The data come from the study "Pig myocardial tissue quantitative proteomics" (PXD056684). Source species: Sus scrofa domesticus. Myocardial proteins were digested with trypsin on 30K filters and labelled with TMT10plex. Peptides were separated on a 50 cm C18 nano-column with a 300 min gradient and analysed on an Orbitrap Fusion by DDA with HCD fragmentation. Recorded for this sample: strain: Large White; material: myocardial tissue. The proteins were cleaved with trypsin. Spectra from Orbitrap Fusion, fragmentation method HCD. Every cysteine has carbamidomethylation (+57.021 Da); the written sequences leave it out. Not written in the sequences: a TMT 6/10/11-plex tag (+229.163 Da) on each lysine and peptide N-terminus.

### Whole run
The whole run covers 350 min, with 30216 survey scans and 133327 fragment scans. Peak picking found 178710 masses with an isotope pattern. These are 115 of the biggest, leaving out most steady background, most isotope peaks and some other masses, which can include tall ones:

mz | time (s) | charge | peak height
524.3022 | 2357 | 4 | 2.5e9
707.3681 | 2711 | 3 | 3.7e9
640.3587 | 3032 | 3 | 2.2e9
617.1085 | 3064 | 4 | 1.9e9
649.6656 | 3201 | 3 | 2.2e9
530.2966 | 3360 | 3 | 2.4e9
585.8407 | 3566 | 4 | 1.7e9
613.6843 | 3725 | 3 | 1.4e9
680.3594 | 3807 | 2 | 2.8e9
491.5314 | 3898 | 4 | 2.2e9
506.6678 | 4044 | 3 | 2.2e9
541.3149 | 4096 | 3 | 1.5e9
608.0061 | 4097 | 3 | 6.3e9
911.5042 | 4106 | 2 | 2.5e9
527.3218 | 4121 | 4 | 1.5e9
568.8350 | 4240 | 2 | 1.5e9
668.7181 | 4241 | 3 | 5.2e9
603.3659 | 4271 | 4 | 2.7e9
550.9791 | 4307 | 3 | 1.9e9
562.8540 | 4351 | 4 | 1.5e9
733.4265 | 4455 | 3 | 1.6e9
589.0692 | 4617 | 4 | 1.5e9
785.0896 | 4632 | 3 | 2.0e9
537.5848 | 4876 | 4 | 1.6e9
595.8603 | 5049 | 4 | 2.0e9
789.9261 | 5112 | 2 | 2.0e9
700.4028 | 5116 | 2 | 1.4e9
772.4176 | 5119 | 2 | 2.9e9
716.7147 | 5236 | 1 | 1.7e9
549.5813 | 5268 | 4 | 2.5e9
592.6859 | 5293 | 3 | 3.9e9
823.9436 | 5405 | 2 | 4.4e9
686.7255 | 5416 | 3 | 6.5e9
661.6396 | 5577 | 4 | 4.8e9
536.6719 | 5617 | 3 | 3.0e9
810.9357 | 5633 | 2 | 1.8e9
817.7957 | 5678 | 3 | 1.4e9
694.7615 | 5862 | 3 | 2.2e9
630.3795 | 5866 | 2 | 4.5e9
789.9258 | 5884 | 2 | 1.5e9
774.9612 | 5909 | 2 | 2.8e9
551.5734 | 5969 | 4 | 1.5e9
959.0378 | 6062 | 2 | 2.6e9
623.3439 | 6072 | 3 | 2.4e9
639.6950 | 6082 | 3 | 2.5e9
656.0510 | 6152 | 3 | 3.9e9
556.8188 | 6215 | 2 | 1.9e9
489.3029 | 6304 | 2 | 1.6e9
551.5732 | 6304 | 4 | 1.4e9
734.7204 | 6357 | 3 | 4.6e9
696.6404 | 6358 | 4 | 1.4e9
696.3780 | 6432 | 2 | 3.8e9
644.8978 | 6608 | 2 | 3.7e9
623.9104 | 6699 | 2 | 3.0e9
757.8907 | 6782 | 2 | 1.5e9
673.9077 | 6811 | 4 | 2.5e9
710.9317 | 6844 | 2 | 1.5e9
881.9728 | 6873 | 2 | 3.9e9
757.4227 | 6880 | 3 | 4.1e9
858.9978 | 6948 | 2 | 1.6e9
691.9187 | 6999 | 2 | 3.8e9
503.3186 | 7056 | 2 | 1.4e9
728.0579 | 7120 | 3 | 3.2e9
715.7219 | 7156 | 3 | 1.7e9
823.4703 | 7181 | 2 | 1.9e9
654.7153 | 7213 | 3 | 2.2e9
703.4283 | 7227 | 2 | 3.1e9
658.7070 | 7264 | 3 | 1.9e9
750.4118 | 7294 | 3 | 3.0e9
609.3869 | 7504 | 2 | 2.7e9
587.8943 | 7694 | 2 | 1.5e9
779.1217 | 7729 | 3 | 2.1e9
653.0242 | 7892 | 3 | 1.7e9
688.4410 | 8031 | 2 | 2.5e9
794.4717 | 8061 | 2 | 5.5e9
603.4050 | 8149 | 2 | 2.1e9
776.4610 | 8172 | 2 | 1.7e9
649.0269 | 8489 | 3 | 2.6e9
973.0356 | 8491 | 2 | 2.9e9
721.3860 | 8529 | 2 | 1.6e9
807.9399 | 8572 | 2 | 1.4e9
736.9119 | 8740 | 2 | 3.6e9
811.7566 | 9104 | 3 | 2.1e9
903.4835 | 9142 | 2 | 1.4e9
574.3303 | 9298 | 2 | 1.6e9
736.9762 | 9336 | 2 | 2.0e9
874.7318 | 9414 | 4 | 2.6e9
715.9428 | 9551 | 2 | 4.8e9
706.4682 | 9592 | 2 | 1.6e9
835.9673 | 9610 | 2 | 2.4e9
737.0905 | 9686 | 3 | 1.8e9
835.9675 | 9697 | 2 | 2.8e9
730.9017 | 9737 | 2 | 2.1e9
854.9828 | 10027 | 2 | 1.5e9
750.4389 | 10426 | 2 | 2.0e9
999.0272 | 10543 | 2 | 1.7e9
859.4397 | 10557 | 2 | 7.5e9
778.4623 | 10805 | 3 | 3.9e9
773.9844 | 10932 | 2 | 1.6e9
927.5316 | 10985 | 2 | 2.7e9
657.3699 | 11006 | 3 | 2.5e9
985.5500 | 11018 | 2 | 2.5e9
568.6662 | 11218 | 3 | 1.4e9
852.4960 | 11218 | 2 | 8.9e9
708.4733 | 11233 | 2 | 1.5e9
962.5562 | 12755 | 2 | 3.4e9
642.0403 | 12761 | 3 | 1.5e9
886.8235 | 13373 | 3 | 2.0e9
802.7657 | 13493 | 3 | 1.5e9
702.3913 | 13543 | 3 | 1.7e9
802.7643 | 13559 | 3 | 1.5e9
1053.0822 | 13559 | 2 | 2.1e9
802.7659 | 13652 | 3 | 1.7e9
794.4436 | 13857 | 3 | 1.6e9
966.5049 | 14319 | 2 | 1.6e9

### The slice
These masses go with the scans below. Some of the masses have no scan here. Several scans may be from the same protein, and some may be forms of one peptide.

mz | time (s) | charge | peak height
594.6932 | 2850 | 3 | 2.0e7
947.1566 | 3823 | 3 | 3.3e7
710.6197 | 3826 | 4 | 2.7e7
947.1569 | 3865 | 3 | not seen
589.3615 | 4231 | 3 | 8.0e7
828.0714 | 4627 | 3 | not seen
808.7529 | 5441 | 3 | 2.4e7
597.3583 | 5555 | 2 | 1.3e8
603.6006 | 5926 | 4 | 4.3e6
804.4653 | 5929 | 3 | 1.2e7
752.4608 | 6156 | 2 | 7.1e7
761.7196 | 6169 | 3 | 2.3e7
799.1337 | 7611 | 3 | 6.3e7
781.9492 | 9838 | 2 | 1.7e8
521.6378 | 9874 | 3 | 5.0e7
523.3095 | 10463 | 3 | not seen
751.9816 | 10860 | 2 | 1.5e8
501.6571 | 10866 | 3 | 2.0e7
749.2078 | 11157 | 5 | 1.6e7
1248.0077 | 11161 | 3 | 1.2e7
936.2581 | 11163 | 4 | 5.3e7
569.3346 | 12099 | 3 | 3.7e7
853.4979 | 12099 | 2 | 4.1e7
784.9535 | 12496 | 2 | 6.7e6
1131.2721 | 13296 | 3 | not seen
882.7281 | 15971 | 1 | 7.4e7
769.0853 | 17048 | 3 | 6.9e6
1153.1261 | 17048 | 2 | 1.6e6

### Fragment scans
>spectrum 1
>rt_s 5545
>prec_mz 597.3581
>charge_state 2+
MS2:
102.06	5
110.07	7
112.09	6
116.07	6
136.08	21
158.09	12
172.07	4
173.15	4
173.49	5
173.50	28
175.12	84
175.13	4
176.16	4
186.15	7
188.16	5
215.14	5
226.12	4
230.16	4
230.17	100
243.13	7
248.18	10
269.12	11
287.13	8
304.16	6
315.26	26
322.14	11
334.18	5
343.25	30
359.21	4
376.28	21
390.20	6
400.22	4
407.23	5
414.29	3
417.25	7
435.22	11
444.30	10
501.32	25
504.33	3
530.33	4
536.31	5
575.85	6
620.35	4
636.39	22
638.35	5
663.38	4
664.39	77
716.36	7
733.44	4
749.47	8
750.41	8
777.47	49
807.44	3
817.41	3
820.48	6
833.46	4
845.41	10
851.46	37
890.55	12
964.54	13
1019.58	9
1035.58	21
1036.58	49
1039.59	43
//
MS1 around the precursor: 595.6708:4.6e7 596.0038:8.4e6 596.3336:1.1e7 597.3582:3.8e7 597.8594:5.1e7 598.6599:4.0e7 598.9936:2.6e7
Peak labels: {"y1": 175.12, "y2": 304.16, "y3": 417.25, "y4": 530.33, "y6": 750.41, "y7": 851.46, "b1": 343.25, "b2": 444.30, "b3": 501.32, "b4": 664.39, "b5": 777.47, "b6": 890.55, "y1-NH3": 158.09, "y2-NH3": 287.13, "y3-NH3": 400.22, "y7-H2O": 833.46, "a1": 315.26, "a4": 636.39, "a5": 749.47, "int IE-CO": 215.14, "int IE": 243.13, "int TGY": 322.14, "int GYI": 334.18, "int TGYI": 435.22, "imm E": 102.06, "imm R-NH3": 112.09, "imm Y": 136.08, "whole tag": 230.17}
Match: ITGYIIER (confidence 50%); ITGYLIER (confidence 50%)
The sequence fits with Ile and with Leu.
From: Titin (A0A8D1CN76)

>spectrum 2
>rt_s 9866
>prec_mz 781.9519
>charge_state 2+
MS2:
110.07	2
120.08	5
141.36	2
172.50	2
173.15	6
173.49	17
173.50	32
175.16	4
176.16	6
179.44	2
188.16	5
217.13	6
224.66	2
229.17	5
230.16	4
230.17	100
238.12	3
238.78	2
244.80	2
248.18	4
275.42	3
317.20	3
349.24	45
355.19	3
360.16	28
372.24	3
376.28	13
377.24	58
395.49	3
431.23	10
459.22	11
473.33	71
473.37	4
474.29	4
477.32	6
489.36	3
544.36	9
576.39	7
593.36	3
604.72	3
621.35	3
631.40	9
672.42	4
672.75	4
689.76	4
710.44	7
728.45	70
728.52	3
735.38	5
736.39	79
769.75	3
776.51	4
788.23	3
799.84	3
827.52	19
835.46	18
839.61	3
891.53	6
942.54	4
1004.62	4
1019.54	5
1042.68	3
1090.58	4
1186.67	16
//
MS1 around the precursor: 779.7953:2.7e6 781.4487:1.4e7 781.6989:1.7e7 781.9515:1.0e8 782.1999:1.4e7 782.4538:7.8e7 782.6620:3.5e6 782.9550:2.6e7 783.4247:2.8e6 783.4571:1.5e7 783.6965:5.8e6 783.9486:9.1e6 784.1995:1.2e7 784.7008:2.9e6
Peak labels: {"y1": 376.28, "y2": 473.33, "y3": 544.36, "y4": 631.40, "y5": 728.45, "y6": 827.52, "y7": 942.54, "y9": 1186.67, "b1": 377.24, "b2": 474.29, "b3": 621.35, "b4": 736.39, "b5": 835.46, "b7": 1019.54, "b8": 1090.58, "y5-H2O": 710.44, "a1": 349.24, "int PFD": 360.16, "int PFDV": 459.22, "imm F": 120.08, "whole tag": 230.17}
Match: FPFDVPSAPK (confidence 99%)
From: Titin (A0A8D1CN76)

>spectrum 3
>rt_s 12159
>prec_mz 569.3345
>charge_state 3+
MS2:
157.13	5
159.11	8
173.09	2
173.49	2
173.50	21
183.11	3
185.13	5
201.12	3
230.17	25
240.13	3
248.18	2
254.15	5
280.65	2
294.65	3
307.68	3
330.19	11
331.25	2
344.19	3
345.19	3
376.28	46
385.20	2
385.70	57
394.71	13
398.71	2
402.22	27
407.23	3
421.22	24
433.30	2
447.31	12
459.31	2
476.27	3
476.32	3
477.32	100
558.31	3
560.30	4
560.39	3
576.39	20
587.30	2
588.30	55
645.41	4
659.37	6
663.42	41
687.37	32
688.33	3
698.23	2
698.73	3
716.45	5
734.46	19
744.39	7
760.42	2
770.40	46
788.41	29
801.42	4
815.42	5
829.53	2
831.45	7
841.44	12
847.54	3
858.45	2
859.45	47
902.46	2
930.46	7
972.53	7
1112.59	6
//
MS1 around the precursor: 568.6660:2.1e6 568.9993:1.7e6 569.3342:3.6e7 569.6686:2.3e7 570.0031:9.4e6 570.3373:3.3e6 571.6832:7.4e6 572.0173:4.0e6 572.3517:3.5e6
Peak labels: {"y1": 376.28, "y2": 477.32, "y3": 576.39, "y4": 663.42, "y5": 734.46, "y6": 847.54, "b2": 402.22, "b3": 588.30, "b4": 687.37, "b5": 788.41, "b6": 859.45, "b7": 972.53, "y2-H2O": 459.31, "y4-H2O": 645.41, "y5-H2O": 716.45, "y6-H2O": 829.53, "b5-H2O": 770.40, "b6-H2O": 841.44, "b9-H2O": 1112.59, "a3": 560.30, "a4": 659.37, "a5": 760.42, "a6": 831.45, "int AL-CO": 157.13, "int TA": 173.09, "int VT-H2O": 183.11, "int AL": 185.13, "int VT": 201.12, "whole tag": 230.17}
Match: GDWVTALASVTK (confidence 99%)
From: Titin (A0A8D1CN76)

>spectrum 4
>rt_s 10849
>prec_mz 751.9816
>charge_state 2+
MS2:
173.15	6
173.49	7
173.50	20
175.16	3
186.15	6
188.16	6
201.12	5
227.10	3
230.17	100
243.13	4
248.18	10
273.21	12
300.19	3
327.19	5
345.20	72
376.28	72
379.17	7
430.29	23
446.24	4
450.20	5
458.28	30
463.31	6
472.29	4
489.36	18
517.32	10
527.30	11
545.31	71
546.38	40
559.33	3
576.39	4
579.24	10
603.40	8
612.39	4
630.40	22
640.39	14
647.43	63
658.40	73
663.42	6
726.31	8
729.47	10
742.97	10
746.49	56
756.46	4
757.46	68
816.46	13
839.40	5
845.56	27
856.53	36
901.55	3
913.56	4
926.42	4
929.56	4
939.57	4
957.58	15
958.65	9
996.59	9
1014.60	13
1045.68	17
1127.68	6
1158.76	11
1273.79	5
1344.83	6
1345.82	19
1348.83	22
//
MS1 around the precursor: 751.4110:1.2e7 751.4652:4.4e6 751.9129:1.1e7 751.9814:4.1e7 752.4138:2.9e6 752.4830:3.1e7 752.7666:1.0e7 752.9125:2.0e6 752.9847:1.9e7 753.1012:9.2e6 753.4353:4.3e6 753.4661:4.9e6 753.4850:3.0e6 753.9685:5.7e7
Peak labels: {"y1": 376.28, "y2": 489.36, "y3": 546.38, "y4": 647.43, "y5": 746.49, "y6": 845.56, "y7": 958.65, "y8": 1045.68, "y9": 1158.76, "b1": 345.20, "b2": 458.28, "b3": 545.31, "b4": 658.40, "b5": 757.46, "b6": 856.53, "b7": 957.58, "b8": 1014.60, "b9": 1127.68, "y4-NH3": 630.40, "y5-NH3": 729.47, "b3-H2O": 527.30, "b4-H2O": 640.39, "b7-H2O": 939.57, "b8-H2O": 996.59, "a2": 430.29, "a3": 517.32, "precursor-H2O^2": 742.97, "int LS": 201.12, "int SLV": 300.19, "whole tag": 230.17}
Match: DLSLVVTGLK (confidence 99%)
From: Titin (A0A8D1CN76)

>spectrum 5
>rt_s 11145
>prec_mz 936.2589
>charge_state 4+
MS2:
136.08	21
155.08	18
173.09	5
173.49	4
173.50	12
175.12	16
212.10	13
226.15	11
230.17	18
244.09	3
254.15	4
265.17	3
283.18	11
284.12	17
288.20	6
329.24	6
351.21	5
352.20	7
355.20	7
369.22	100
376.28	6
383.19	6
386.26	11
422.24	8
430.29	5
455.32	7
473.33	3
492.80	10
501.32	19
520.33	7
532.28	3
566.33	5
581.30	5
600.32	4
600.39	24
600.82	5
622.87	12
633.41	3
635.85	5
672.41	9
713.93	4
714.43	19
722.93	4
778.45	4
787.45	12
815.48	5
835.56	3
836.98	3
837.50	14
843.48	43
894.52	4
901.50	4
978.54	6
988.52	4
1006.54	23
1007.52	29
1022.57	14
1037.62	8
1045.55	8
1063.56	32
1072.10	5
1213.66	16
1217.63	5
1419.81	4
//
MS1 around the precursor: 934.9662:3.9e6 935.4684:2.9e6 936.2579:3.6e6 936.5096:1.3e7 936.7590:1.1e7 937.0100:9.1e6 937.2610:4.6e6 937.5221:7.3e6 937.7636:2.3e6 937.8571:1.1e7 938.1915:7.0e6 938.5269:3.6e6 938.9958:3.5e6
Peak labels: {"y1": 175.12, "y3": 369.22, "y5": 581.30, "y9": 1007.52, "y17^2": 1022.57, "y18^2": 1072.10, "y21^2": 1213.66, "b1": 329.24, "b2": 430.29, "b3": 501.32, "b4": 600.39, "b5": 714.43, "b6": 843.48, "b7": 1006.54, "b8": 1063.56, "b10": 1217.63, "y3-H2O": 351.21, "y3-NH3": 352.20, "b7-H2O": 988.52, "b8-H2O": 1045.55, "a3": 473.33, "a6": 815.48, "a7": 978.54, "int GP": 155.08, "int TA": 173.09, "int GPG": 212.10, "int NE": 244.09, "int PGV": 254.15, "int PAD": 284.12, "int VPAD": 383.19, "int PGVPA": 422.24, "int PK": 455.32, "int PKPVLA": 835.56, "int PADVPK": 837.50, "imm Y": 136.08, "whole tag": 230.17}
Match: VTAVNEYGPGVPADVPKPVLASDPLSEPDPPR (confidence 99%)
From: Titin (A0A8D1CN76)

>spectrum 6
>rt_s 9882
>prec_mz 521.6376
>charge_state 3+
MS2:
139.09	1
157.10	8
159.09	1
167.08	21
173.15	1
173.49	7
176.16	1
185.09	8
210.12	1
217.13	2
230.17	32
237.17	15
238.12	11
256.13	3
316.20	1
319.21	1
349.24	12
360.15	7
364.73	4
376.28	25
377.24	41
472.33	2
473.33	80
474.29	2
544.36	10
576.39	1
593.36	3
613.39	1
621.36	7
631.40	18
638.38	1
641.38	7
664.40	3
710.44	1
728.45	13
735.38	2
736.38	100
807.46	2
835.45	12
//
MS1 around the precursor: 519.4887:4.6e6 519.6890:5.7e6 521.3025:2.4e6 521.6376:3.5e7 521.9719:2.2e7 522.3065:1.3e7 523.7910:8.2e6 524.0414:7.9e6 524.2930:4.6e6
The same neutral mass as scan 2, at another charge and at about the same time. Shared peaks include scan 2's b3, b4, b5, y1, y2, y3, y4 and y5.
Peak labels: {"y1": 376.28, "y2": 473.33, "y2^2": 237.17, "y3": 544.36, "y4": 631.40, "y4^2": 316.20, "y5": 728.45, "y5^2": 364.73, "b1": 377.24, "b2": 474.29, "b3": 621.36, "b4": 736.38, "b5": 835.45, "y4-H2O": 613.39, "y5-H2O": 710.44, "a1": 349.24, "a3": 593.36, "a5": 807.46, "int PS-CO": 157.10, "int PS-H2O": 167.08, "int PS": 185.09, "int PSA-H2O": 238.12, "int PSA": 256.13, "int PFD": 360.15, "whole tag": 230.17}
Match: FPFDVPSAPK (confidence 99%)
From: Titin (A0A8D1CN76)

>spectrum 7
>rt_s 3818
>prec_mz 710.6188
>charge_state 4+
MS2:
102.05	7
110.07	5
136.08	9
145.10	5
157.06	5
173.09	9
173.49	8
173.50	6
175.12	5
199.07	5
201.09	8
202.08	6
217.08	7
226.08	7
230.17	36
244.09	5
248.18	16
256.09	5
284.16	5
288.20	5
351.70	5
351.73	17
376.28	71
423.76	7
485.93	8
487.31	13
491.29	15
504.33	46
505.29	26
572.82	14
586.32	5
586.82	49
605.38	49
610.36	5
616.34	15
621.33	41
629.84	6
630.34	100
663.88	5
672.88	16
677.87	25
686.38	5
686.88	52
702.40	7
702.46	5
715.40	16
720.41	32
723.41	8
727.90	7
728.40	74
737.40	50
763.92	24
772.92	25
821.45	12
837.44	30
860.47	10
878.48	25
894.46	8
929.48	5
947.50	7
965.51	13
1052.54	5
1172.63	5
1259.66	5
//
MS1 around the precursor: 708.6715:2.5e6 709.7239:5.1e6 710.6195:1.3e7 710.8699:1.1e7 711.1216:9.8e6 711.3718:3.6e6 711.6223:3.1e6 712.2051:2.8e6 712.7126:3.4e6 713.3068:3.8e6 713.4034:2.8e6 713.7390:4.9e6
Peak labels: {"y1": 376.28, "y2": 504.33, "y3": 605.38, "y4": 720.41, "y5": 821.45, "y6": 878.48, "y7": 965.51, "y8": 1052.54, "b2": 702.46, "b2^2": 351.73, "b4^2": 423.76, "b5^2": 505.29, "b6": 1172.63, "b6^2": 586.82, "b7": 1259.66, "b7^2": 630.34, "b8^2": 686.88, "b9^2": 737.40, "b10^2": 772.92, "b11^2": 837.44, "b12^2": 894.46, "y2-NH3": 487.31, "y4-H2O": 702.40, "y4-H2O^2": 351.70, "y6-H2O": 860.47, "y7-H2O": 947.50, "b7-H2O^2": 621.33, "b8-H2O^2": 677.87, "b9-H2O^2": 728.40, "b10-H2O^2": 763.92, "int TA-CO": 145.10, "int TA": 173.09, "int TD-H2O": 199.07, "int AE": 201.09, "int NS": 202.08, "int TD": 217.08, "int EN-H2O": 226.08, "int EN": 244.09, "imm E": 102.05, "imm Y": 136.08, "whole tag": 230.17}
Match: KDSGYYSLTAENSSGTDTQK (confidence 99%)
From: Titin (A0A8D1CN76)

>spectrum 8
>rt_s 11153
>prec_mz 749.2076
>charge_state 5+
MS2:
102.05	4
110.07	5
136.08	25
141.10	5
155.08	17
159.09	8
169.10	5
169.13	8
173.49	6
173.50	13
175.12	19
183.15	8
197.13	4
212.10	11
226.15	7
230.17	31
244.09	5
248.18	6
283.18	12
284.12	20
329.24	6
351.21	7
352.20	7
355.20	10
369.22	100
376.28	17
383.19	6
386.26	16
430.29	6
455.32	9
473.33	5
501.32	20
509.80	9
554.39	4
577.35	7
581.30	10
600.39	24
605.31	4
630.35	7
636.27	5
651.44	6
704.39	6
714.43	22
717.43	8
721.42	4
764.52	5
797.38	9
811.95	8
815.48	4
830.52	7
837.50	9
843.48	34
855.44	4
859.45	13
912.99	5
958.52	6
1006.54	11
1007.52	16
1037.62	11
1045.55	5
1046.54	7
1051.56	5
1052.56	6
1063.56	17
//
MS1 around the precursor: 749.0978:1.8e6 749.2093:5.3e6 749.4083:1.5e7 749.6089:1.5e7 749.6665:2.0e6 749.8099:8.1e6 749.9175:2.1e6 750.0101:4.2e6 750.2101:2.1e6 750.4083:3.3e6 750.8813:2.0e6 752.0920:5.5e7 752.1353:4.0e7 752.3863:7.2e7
Same neutral mass as scan 5, in a different charge state and at about the same time. Recurring here: scan 5's b5, b6, b7, b8, y1, y3, y5 and y9.
Peak labels: {"y1": 175.12, "y3": 369.22, "y5": 581.30, "y7": 797.38, "y9": 1007.52, "b1": 329.24, "b2": 430.29, "b3": 501.32, "b4": 600.39, "b5": 714.43, "b6": 843.48, "b7": 1006.54, "b8": 1063.56, "y3-H2O": 351.21, "y3-NH3": 352.20, "b8-H2O": 1045.55, "b8-NH3": 1046.54, "a3": 473.33, "a6": 815.48, "int PA-CO": 141.10, "int GP": 155.08, "int PA": 169.10, "int VP-CO": 169.13, "int VP": 197.13, "int GPG": 212.10, "int NE": 244.09, "int PAD": 284.12, "int VPAD": 383.19, "int PK": 455.32, "int VPK": 554.39, "int VPKP": 651.44, "int PKPVL": 764.52, "int PADVPK": 837.50, "imm E": 102.05, "imm Y": 136.08, "whole tag": 230.17}
Match: VTAVNEYGPGVPADVPKPVLASDPLSEPDPPR (confidence 90%)
From: Titin (A0A8D1CN76)

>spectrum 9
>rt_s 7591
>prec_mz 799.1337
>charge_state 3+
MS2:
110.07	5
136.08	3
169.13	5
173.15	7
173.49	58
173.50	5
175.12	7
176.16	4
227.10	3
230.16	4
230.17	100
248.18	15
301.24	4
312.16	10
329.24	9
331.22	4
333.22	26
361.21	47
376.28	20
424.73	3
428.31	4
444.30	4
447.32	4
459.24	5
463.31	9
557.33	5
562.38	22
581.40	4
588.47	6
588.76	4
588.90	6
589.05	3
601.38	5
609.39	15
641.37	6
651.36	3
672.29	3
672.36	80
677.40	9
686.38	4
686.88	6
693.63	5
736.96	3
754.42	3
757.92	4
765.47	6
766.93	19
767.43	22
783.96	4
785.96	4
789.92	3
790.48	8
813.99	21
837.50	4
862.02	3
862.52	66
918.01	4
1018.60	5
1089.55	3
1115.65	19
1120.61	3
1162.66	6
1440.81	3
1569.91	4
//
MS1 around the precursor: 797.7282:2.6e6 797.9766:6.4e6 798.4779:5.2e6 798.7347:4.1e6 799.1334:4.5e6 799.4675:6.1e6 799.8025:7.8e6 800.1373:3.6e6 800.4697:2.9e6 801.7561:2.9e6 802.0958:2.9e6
Peak labels: {"y1": 376.28, "y2": 463.31, "y3": 562.38, "y4": 677.40, "y5": 790.48, "y7": 1018.60, "y8": 1115.65, "y9^2": 736.96, "y10^2": 765.47, "y11^2": 813.99, "y12^2": 862.52, "b1": 361.21, "b3": 557.33, "b4": 672.36, "a1": 333.22, "int PE": 227.10, "int PVD": 312.16, "int PPGK": 609.39, "int PGKPEV": 837.50, "whole tag": 230.17}
Match: MPVDPPGKPEVIDVSK (confidence 99%)
From: Titin (A0A8D1CN76)

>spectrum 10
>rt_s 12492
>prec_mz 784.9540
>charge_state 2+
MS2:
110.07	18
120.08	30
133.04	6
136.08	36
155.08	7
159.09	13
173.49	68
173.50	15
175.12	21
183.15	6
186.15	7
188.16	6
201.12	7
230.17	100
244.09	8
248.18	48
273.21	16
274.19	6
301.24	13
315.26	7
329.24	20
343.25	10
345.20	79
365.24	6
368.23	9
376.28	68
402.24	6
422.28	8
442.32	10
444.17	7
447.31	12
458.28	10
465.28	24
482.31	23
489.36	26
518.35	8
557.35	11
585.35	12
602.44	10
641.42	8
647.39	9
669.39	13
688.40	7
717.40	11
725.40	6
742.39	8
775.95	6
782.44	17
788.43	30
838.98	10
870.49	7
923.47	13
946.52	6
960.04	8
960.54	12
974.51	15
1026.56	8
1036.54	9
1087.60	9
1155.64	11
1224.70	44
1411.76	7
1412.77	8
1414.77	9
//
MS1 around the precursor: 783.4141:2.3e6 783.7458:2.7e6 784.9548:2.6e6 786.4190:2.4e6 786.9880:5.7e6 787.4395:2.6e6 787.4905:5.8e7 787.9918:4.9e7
Peak labels: {"y1": 175.12, "y4": 482.31, "y11": 1224.70, "b1": 345.20, "b5": 717.40, "b6": 788.43, "b7": 974.51, "b8": 1087.60, "y3-NH3": 368.23, "y4-NH3": 465.28, "a7": 946.52, "precursor-H2O^2": 775.95, "imm W": 159.09, "whole tag": 230.17}
Match: N[Deamidated]SATLAWLPPLR (confidence 99%)
From: Titin (A0A8D1CN76)

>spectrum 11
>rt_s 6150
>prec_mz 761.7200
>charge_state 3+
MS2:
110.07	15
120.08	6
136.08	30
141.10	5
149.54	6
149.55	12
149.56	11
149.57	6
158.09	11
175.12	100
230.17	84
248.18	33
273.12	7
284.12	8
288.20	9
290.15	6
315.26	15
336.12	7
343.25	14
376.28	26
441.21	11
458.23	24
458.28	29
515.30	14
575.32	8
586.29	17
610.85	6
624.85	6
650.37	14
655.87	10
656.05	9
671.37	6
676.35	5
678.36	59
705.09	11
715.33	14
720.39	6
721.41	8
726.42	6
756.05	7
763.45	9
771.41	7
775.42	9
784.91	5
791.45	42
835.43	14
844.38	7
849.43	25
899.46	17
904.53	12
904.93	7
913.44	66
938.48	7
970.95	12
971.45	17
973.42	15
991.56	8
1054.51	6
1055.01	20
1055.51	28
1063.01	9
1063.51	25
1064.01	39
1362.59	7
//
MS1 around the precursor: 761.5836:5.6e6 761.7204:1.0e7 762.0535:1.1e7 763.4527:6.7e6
Peak labels: {"y1": 175.12, "y2": 290.15, "y4": 458.23, "y5": 586.29, "y6": 715.33, "y7": 844.38, "y8": 973.42, "y16^2": 970.95, "b1": 343.25, "b2": 458.28, "b3": 515.30, "b4": 678.36, "b5": 791.45, "b6": 904.53, "b7": 991.56, "b9^2": 655.87, "b10^2": 720.39, "b11^2": 784.91, "b12^2": 849.43, "b16^2": 1055.01, "y1-NH3": 158.09, "y2-NH3": 273.12, "y4-NH3": 441.21, "y11-NH3": 1362.59, "a1": 315.26, "a4": 650.37, "a5": 763.45, "precursor-NH3^3": 756.05, "int PAD": 284.12, "int DGY": 336.12, "imm Y": 136.08, "whole tag": 230.17, "y16^2 iso1": 971.45, "b16^2 iso1": 1055.51}
Match: IDGYIISYREEEQPADR (confidence 99%)
From: Titin (A0A8D1CN76)

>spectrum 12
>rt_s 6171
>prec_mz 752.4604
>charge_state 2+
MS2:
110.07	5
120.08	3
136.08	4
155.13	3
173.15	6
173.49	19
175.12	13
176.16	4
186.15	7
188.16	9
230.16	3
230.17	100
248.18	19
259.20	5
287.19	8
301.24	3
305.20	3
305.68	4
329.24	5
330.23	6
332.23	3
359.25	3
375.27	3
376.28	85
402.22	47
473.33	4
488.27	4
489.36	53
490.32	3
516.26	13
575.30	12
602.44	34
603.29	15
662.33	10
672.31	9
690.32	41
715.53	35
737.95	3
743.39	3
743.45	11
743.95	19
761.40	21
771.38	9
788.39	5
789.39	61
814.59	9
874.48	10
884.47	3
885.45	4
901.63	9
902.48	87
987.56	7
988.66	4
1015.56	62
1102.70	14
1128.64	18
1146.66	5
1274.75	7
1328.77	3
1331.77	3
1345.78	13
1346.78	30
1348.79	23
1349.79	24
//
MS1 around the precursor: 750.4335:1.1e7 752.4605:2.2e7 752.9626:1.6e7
Peak labels: {"y1": 376.28, "y2": 489.36, "y3": 602.44, "y4": 715.53, "y5": 814.59, "y6": 901.63, "y7": 988.66, "y8": 1102.70, "b1": 287.19, "b2": 402.22, "b3": 516.26, "b4": 603.29, "b5": 690.32, "b6": 789.39, "b7": 902.48, "b8": 1015.56, "b9": 1128.64, "y1-NH3": 359.25, "b5-H2O": 672.31, "b6-H2O": 771.38, "b7-H2O": 884.47, "b7-NH3": 885.45, "a1": 259.20, "a3": 488.27, "a4": 575.30, "a5": 662.33, "a6": 761.40, "a7": 874.48, "a8": 987.56, "precursor-H2O^2": 743.45, "precursor-NH3^2": 743.95, "whole tag": 230.17}
Match: GDNSSVLIIK (confidence 99%)
From: Titin (A0A8D1CN76)

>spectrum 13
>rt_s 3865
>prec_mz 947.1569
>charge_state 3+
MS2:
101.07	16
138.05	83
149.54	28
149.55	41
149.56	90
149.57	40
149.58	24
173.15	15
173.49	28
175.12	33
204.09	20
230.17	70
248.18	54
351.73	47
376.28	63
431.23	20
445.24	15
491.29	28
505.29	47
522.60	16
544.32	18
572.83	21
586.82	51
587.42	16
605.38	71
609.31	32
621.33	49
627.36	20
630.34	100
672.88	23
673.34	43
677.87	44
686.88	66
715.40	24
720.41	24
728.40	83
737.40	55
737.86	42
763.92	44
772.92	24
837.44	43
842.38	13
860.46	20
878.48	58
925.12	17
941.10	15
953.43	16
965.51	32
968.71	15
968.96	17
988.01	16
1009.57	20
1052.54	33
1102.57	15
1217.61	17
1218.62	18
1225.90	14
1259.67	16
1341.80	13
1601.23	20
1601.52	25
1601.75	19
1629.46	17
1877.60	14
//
Same neutral mass as scan 7, in a different charge state. Recurring here: scan 7's b10^2, b11^2, y1, y3, y4, y6, y7 and y8.
Peak labels: {"y1": 376.28, "y3": 605.38, "y4": 720.41, "y6": 878.48, "y7": 965.51, "y8": 1052.54, "b1": 587.42, "b2^2": 351.73, "b5": 1009.57, "b5^2": 505.29, "b6^2": 586.82, "b7": 1259.67, "b7^2": 630.34, "b8^2": 686.88, "b9^2": 737.40, "b10^2": 772.92, "b11^2": 837.44, "y6-NH3^2": 431.23, "b7-H2O^2": 621.33, "b8-H2O^2": 677.87, "b9-H2O^2": 728.40, "b10-H2O^2": 763.92, "imm Q": 101.07, "whole tag": 230.17}
Match: KDSGYYSLTAENSSGTDTQK (confidence 99%)
From: Titin (A0A8D1CN76)

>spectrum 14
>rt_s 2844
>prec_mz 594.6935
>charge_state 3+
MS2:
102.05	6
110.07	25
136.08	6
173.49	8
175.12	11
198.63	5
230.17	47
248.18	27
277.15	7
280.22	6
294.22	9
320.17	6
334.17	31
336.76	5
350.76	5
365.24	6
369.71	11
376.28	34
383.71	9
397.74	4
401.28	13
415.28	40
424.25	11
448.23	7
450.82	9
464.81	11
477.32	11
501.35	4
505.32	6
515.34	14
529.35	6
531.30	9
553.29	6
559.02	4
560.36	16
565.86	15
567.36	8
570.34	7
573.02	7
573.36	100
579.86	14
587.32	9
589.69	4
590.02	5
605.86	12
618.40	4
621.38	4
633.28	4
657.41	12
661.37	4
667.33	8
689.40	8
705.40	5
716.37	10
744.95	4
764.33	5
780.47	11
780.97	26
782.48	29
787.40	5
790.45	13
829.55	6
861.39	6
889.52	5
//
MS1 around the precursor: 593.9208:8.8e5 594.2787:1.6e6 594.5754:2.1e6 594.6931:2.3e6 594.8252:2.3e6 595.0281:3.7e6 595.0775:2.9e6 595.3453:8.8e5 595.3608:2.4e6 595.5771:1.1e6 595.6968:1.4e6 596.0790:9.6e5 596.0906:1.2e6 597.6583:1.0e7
Peak labels: {"y1": 376.28, "y2": 477.32, "b1^2": 294.22, "b2^2": 350.76, "b3": 829.55, "b3^2": 415.28, "b4^2": 464.81, "b5^2": 515.34, "b6^2": 579.86, "y3-CH4SO": 560.36, "y4-CH4SO": 689.40, "y5-CH4SO": 790.45, "y6-CH4SO": 889.52, "precursor-CH4SO^3": 573.36, "imm E": 102.05, "whole tag": 230.17}
Match: KLEVTEM[Oxidation]TK (confidence 99%)
From: Titin (A0A8D1CN76)

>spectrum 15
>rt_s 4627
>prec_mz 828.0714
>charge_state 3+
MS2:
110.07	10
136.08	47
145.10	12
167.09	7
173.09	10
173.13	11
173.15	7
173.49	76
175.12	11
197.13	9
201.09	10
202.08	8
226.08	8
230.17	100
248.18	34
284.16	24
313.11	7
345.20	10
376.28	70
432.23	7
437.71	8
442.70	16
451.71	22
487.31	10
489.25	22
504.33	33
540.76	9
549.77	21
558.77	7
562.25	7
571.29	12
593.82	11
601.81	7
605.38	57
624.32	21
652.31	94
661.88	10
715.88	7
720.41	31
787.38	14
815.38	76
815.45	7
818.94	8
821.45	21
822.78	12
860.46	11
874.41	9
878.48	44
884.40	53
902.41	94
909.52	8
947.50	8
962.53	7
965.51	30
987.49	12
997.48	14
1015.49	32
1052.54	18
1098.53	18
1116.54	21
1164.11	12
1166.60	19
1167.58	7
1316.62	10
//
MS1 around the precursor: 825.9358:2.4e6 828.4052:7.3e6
Relative to scan 7, the neutral mass is about 357.25 Da lighter. The peaks in common include that scan's y1, y2, y3, y4, y5, y6, y7 and y8. Moved by the same mass: that scan's b2 to 345.20 (b1 here), b6 to 815.38 (b5 here), b7 to 902.41 (b6 here).
Peak labels: {"y1": 376.28, "y2": 504.33, "y3": 605.38, "y4": 720.41, "y5": 821.45, "y6": 878.48, "y7": 965.51, "y8": 1052.54, "y16^2": 997.48, "b1": 345.20, "b2": 432.23, "b3": 489.25, "b4": 652.31, "b5": 815.38, "b6": 902.41, "b7": 1015.49, "b8": 1116.54, "b10": 1316.62, "y2-NH3": 487.31, "y6-H2O": 860.46, "y7-H2O": 947.50, "b6-H2O": 884.40, "b8-H2O": 1098.53, "a4": 624.32, "a5": 787.38, "a6": 874.41, "a7": 987.49, "int TA-CO": 145.10, "int TA": 173.09, "int AE": 201.09, "int NS": 202.08, "imm Y": 136.08, "whole tag": 230.17}
Match: DSGYYSLTAENSSGTDTQK (confidence 99%)
From: Titin (A0A8D1CN76)

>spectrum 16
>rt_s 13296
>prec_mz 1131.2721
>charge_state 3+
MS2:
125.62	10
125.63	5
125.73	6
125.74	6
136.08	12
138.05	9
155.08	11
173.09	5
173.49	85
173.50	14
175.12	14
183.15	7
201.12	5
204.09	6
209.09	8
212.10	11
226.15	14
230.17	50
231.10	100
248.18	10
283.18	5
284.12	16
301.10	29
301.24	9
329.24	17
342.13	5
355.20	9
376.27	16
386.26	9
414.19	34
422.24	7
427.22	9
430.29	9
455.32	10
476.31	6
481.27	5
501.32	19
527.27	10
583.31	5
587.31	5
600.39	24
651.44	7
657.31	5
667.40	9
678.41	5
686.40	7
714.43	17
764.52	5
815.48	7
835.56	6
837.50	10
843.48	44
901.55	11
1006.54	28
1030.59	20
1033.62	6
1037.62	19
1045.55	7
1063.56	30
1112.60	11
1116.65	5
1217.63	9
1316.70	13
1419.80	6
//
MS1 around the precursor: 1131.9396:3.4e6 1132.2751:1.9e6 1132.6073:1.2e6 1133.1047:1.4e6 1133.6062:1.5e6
Against scan 8, this peptide measures about 350.21 Da lighter. Shared peaks include that scan's b1, b2, b3, b4, b5, b6, b7 and b8. Shifted by that mass: scan 8's y5 to 231.10 (y2 here), y9 to 657.31 (y6 here).
Peak labels: {"y2": 231.10, "y6": 657.31, "b1": 329.24, "b2": 430.29, "b3": 501.32, "b4": 600.39, "b5": 714.43, "b6": 843.48, "b7": 1006.54, "b8": 1063.56, "b10": 1217.63, "b11": 1316.70, "y3-H2O": 342.13, "b8-H2O": 1045.55, "a1": 301.24, "a6": 815.48, "int GPG": 212.10, "int PAD": 284.12, "int PGVPA": 422.24, "int PLSE": 427.22, "int PVLASD": 583.31, "int VPKP": 651.44, "int PKPVL": 764.52, "int PKPVLA": 835.56, "int PADVPK": 837.50, "imm Y": 136.08, "whole tag": 230.17}
Match: VTAVNEYGPGVPADVPKPVLASDPLSEPD (confidence 90%)
From: Titin (A0A8D1CN76)

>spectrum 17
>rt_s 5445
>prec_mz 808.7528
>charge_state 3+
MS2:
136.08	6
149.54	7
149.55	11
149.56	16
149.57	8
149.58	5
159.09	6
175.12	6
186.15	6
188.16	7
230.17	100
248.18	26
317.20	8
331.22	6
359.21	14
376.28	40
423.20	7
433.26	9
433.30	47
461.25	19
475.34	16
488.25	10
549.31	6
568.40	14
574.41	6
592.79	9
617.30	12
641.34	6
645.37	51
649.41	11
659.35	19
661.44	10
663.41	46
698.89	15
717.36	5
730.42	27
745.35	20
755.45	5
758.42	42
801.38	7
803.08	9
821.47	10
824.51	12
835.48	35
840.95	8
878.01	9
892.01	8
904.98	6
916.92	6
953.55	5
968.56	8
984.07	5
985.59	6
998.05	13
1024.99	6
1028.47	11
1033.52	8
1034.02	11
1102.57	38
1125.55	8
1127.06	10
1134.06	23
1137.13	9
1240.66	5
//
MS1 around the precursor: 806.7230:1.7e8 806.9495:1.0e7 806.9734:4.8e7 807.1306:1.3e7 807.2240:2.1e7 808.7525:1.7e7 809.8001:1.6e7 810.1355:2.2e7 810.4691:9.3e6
Peak labels: {"y1": 376.28, "y2": 475.34, "y3": 574.41, "y4": 661.44, "y5": 824.51, "y6": 953.55, "y9^2": 698.89, "y15^2": 1033.52, "b1": 359.21, "b2": 488.25, "b3": 617.30, "b4": 745.35, "b7": 1028.47, "b8^2": 592.79, "b15^2": 1024.99, "b13-H2O^2": 916.92, "a1": 331.22, "a4": 717.36, "precursor-NH3^3": 803.08, "imm Y": 136.08, "imm W": 159.09, "whole tag": 230.17, "y15^2 iso1": 1034.02}
Match: EEEQPADRWTEYSVVK (confidence 99%)
From: Titin (A0A8D1CN76)
Looks chimeric with: SGSPTVPIKPSCIPNGK (3+, m/z 809.47): y2 433.30, b3 461.25, b5 659.35, b6 758.42, b8 968.56

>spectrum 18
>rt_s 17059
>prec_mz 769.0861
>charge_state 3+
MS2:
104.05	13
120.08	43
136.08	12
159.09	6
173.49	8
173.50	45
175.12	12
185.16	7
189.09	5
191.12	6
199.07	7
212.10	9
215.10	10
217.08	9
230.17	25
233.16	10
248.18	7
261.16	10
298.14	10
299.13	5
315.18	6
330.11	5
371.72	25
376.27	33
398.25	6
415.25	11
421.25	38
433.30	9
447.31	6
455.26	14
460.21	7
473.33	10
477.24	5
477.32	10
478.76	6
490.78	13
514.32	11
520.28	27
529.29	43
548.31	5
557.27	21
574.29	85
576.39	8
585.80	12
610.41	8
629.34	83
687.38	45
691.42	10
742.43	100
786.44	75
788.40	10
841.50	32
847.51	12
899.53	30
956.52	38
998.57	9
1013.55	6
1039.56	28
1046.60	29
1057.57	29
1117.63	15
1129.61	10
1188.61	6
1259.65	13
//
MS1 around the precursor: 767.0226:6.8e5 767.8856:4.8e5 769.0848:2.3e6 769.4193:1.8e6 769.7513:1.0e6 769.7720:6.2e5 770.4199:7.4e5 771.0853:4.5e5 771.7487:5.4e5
Peak labels: {"y1": 175.12, "y4": 477.24, "y5": 574.29, "y6": 687.38, "y7": 786.44, "y8": 899.53, "y9": 1046.60, "y10": 1117.63, "b2": 415.25, "b3": 514.32, "b4": 629.34, "b5": 742.43, "b6": 841.50, "b7": 956.52, "b8": 1057.57, "b9": 1188.61, "b10": 1259.65, "y4-NH3": 460.21, "y5-NH3": 557.27, "b8-H2O": 1039.56, "int ST": 189.09, "int DT-H2O": 199.07, "int PN": 212.10, "int VD": 215.10, "int DT": 217.08, "int FL-CO": 233.16, "int FL": 261.16, "int PNS": 299.13, "imm M": 104.05, "imm F": 120.08, "whole tag": 230.17}
Match: GQVDLVDTMAFLVIPNSTR (confidence 99%)
From: Titin (A0A8D1CN76)

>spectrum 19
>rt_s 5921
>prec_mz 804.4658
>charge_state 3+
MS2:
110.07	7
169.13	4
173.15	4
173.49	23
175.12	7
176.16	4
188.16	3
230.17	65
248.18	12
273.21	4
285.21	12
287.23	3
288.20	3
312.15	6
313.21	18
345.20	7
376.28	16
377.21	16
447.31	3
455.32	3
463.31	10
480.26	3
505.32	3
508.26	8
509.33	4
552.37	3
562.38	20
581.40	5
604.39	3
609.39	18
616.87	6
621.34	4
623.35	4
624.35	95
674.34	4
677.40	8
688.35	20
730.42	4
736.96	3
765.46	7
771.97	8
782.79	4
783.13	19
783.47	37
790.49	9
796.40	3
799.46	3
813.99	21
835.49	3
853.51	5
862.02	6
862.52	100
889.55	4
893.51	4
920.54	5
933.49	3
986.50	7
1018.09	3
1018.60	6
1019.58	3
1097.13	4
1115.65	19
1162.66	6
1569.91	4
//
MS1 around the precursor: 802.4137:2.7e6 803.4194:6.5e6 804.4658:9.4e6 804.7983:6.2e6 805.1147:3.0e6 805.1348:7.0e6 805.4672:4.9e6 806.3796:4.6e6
Compared with scan 9, this peptide measures about 16.00 Da heavier. Shared peaks include that scan's y4, y5, y7, y8, y9^2, y10^2, y11^2 and y12^2. Moved by the same mass: that scan's b1 to 377.21, b4 to 688.35.
Peak labels: {"y1": 376.28, "y2": 463.31, "y3": 562.38, "y4": 677.40, "y5": 790.49, "y6": 889.55, "y7": 1018.60, "y8": 1115.65, "y9^2": 736.96, "y10^2": 765.46, "y11^2": 813.99, "y12^2": 862.52, "y15^2": 1018.09, "b1": 377.21, "b4": 688.35, "y12-H2O^2": 853.51, "b3-CH4SO": 509.33, "b4-CH4SO": 624.35, "precursor-CH4SO^3": 783.13, "int PVD": 312.15, "int PPGK": 609.39, "int PPGKPE": 835.49, "whole tag": 230.17, "precursor-CH4SO^3 iso1": 783.47}
Match: M[Oxidation]PVDPPGKPEVIDVSK (confidence 99%)
From: Titin (A0A8D1CN76)

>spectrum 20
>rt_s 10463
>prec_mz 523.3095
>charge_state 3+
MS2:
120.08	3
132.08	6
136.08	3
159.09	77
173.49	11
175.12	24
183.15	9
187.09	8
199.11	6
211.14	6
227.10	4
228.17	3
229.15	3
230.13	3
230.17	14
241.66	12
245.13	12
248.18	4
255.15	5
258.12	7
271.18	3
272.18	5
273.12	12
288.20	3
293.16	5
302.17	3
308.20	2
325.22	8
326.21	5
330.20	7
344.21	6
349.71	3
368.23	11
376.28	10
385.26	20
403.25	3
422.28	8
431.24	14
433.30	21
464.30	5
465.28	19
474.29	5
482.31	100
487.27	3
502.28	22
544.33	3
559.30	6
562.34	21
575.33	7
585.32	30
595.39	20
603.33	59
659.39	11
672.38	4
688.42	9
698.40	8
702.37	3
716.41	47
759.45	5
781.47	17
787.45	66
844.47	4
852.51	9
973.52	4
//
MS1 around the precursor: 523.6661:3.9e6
Against scan 10, the neutral mass is about 0.99 Da lighter. Shared peaks include scan 10's y1 and y4. Shifted by that mass: scan 10's b1 to 344.21, b5 to 716.41, b6 to 787.45, b7 to 973.52.
Peak labels: {"y1": 175.12, "y2": 288.20, "y3": 385.26, "y4": 482.31, "y4^2": 241.66, "y5": 595.39, "y6": 781.47, "y7": 852.51, "b1": 344.21, "b2": 431.24, "b3": 502.28, "b4": 603.33, "b5": 716.41, "b6": 787.45, "b7": 973.52, "y2-NH3": 271.18, "y3-NH3": 368.23, "y4-H2O": 464.30, "y4-NH3": 465.28, "b4-H2O": 585.32, "b5-H2O": 698.40, "a2": 403.25, "a3": 474.29, "a4": 575.33, "a5": 688.42, "a6": 759.45, "int LP-CO": 183.15, "int LP": 211.14, "int AW-CO": 230.13, "int AW": 258.12, "int LPP": 308.20, "imm W": 159.09, "whole tag": 230.17}
Match: NSATLAWLPPLR (confidence 99%)
From: Titin (A0A8D1CN76)

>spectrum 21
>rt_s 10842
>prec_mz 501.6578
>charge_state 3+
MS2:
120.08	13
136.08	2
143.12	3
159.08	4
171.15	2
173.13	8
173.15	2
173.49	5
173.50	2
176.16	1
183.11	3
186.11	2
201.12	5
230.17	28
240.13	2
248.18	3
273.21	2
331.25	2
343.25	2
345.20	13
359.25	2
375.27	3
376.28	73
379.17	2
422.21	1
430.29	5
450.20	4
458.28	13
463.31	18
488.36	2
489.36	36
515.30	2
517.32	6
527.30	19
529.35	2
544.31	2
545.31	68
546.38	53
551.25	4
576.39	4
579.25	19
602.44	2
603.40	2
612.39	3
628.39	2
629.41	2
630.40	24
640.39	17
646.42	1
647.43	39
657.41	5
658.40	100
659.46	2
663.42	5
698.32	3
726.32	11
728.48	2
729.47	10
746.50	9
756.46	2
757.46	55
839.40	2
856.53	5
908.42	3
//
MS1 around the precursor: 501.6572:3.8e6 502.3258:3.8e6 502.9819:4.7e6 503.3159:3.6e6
Same neutral mass as scan 4, in a different charge state and at about the same time. Shared peaks include that scan's b4, b5, b6, y1, y2, y3, y4 and y5.
Peak labels: {"y1": 376.28, "y2": 489.36, "y3": 546.38, "y4": 647.43, "y5": 746.50, "b1": 345.20, "b2": 458.28, "b3": 545.31, "b4": 658.40, "b5": 757.46, "b6": 856.53, "y1-NH3": 359.25, "y3-NH3": 529.35, "y4-NH3": 630.40, "y5-H2O": 728.48, "y5-NH3": 729.47, "b3-H2O": 527.30, "b4-H2O": 640.39, "a2": 430.29, "a3": 517.32, "int TG": 159.08, "int LS-CO": 173.13, "int LS-H2O": 183.11, "int LS": 201.12, "whole tag": 230.17}
Match: DLSLVVTGLK (confidence 99%)
From: Titin (A0A8D1CN76)

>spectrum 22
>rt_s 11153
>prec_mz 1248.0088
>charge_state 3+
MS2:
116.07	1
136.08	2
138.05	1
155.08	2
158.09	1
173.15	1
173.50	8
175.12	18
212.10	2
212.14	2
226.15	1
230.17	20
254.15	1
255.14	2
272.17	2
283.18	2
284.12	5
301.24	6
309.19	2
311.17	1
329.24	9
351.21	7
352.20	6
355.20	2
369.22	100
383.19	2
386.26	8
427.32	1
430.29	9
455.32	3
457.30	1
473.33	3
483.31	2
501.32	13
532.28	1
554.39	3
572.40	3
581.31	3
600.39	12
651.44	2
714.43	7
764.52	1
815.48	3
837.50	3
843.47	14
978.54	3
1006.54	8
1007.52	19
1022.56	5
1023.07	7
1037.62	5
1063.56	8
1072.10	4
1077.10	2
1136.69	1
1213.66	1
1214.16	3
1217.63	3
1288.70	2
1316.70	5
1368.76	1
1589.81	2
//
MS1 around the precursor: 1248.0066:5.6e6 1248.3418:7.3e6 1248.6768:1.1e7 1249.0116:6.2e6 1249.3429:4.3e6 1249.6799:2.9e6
The same neutral mass as scan 5, at another charge and at about the same time. The peaks in common include scan 5's b10, y1, y3, y5, y9, y17^2, y18^2 and y21^2.
Peak labels: {"y1": 175.12, "y2": 272.17, "y3": 369.22, "y5": 581.31, "y9": 1007.52, "y15": 1589.81, "y17^2": 1022.56, "y18^2": 1072.10, "y21^2": 1213.66, "b1": 329.24, "b2": 430.29, "b3": 501.32, "b4": 600.39, "b5": 714.43, "b6": 843.47, "b7": 1006.54, "b8": 1063.56, "b10": 1217.63, "b11": 1316.70, "b17^2": 1077.10, "y1-NH3": 158.09, "y2-NH3": 255.14, "y3-H2O": 351.21, "y3-NH3": 352.20, "b3-H2O": 483.31, "a1": 301.24, "a3": 473.33, "a4": 572.40, "a6": 815.48, "a7": 978.54, "a11": 1288.70, "int GP": 155.08, "int GPG": 212.10, "int PGV": 254.15, "int PAD": 284.12, "int GPGV": 311.17, "int VPAD": 383.19, "int PK-CO": 427.32, "int PK": 455.32, "int VPK": 554.39, "int VPKP": 651.44, "int PKPVL": 764.52, "int PADVPK": 837.50, "imm Y": 136.08, "whole tag": 230.17, "y17^2 iso1": 1023.07, "y21^2 iso1": 1214.16}
Match: VTAVNEYGPGVPADVPKPVLASDPLSEPDPPR (confidence 99%)
From: Titin (A0A8D1CN76)

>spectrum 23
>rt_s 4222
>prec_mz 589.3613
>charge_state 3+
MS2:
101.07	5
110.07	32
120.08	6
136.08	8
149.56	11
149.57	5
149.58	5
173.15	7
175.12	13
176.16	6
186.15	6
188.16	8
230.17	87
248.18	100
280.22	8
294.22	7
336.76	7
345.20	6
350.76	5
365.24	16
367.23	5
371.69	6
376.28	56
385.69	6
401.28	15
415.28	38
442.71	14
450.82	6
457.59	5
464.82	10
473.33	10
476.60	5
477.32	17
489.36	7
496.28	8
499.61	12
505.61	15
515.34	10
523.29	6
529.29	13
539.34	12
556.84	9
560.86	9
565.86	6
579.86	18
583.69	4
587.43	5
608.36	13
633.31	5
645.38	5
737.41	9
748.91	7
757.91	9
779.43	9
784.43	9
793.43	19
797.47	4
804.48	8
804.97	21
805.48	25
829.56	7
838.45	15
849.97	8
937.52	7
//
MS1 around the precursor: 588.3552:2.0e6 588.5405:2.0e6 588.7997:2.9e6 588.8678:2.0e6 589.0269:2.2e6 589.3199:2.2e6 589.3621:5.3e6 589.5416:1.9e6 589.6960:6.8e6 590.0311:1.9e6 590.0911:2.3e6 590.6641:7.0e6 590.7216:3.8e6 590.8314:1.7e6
Compared with scan 14, this peptide measures about 16.00 Da lighter. Shared peaks include scan 14's b2^2, b3, b3^2, b4^2, b5^2, b6^2, y1 and y2.
Peak labels: {"y1": 376.28, "y2": 477.32, "y3": 608.36, "y4": 737.41, "y5": 838.45, "y6": 937.52, "b1": 587.43, "b1^2": 294.22, "b2^2": 350.76, "b3": 829.56, "b3^2": 415.28, "b4^2": 464.82, "b5^2": 515.34, "b6^2": 579.86, "b7^2": 645.38, "precursor-NH3^3": 583.69, "whole tag": 230.17}
Match: KLEVTEMTK (confidence 99%)
From: Titin (A0A8D1CN76)

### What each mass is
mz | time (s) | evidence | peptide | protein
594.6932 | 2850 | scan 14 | KLEVTEM[Oxidation]TK | Titin (A0A8D1CN76)
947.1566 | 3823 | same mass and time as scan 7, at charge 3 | KDSGYYSLTAENSSGTDTQK | Titin (A0A8D1CN76)
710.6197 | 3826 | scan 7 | KDSGYYSLTAENSSGTDTQK | Titin (A0A8D1CN76)
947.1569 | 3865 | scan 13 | KDSGYYSLTAENSSGTDTQK | Titin (A0A8D1CN76)
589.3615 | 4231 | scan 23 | KLEVTEMTK | Titin (A0A8D1CN76)
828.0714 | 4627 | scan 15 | DSGYYSLTAENSSGTDTQK | Titin (A0A8D1CN76)
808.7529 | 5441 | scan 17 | EEEQPADRWTEYSVVK | Titin (A0A8D1CN76)
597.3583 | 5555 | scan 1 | ITGYIIER (I or L uncertain) | Titin (A0A8D1CN76)
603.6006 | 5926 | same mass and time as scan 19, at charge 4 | M[Oxidation]PVDPPGKPEVIDVSK | Titin (A0A8D1CN76)
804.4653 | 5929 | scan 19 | M[Oxidation]PVDPPGKPEVIDVSK | Titin (A0A8D1CN76)
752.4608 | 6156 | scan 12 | GDNSSVLIIK | Titin (A0A8D1CN76)
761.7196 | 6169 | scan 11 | IDGYIISYREEEQPADR | Titin (A0A8D1CN76)
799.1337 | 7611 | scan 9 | MPVDPPGKPEVIDVSK | Titin (A0A8D1CN76)
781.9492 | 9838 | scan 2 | FPFDVPSAPK | Titin (A0A8D1CN76)
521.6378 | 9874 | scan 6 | FPFDVPSAPK | Titin (A0A8D1CN76)
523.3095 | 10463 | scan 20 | NSATLAWLPPLR | Titin (A0A8D1CN76)
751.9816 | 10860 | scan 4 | DLSLVVTGLK | Titin (A0A8D1CN76)
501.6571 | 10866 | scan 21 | DLSLVVTGLK | Titin (A0A8D1CN76)
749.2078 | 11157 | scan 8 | VTAVNEYGPGVPADVPKPVLASDPLSEPDPPR | Titin (A0A8D1CN76)
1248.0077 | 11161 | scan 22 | VTAVNEYGPGVPADVPKPVLASDPLSEPDPPR | Titin (A0A8D1CN76)
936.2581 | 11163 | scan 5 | VTAVNEYGPGVPADVPKPVLASDPLSEPDPPR | Titin (A0A8D1CN76)
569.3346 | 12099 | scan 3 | GDWVTALASVTK | Titin (A0A8D1CN76)
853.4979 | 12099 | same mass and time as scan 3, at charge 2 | GDWVTALASVTK | Titin (A0A8D1CN76)
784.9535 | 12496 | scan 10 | N[Deamidated]SATLAWLPPLR | Titin (A0A8D1CN76)
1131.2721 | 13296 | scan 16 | VTAVNEYGPGVPADVPKPVLASDPLSEPD | Titin (A0A8D1CN76)
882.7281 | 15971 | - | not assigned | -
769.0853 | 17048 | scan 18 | GQVDLVDTMAFLVIPNSTR | Titin (A0A8D1CN76)
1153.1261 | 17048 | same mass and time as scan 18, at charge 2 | GQVDLVDTMAFLVIPNSTR | Titin (A0A8D1CN76)

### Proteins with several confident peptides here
- Scans 1, 2, 3, 4, 5, 6, 7, 8, 9, 10, 11, 12, 13, 14, 15, 16, 17, 18, 19, 20, 21, 22 and 23: 15 peptides of Titin (A0A8D1CN76). These scans cover residues 12249-12267, 12369-12421, 12427-12461, 12547-12556, 12561-12580, 12634-12645, 12684-12693, 12720-12727 and 12785-12800 of its 27023 residues.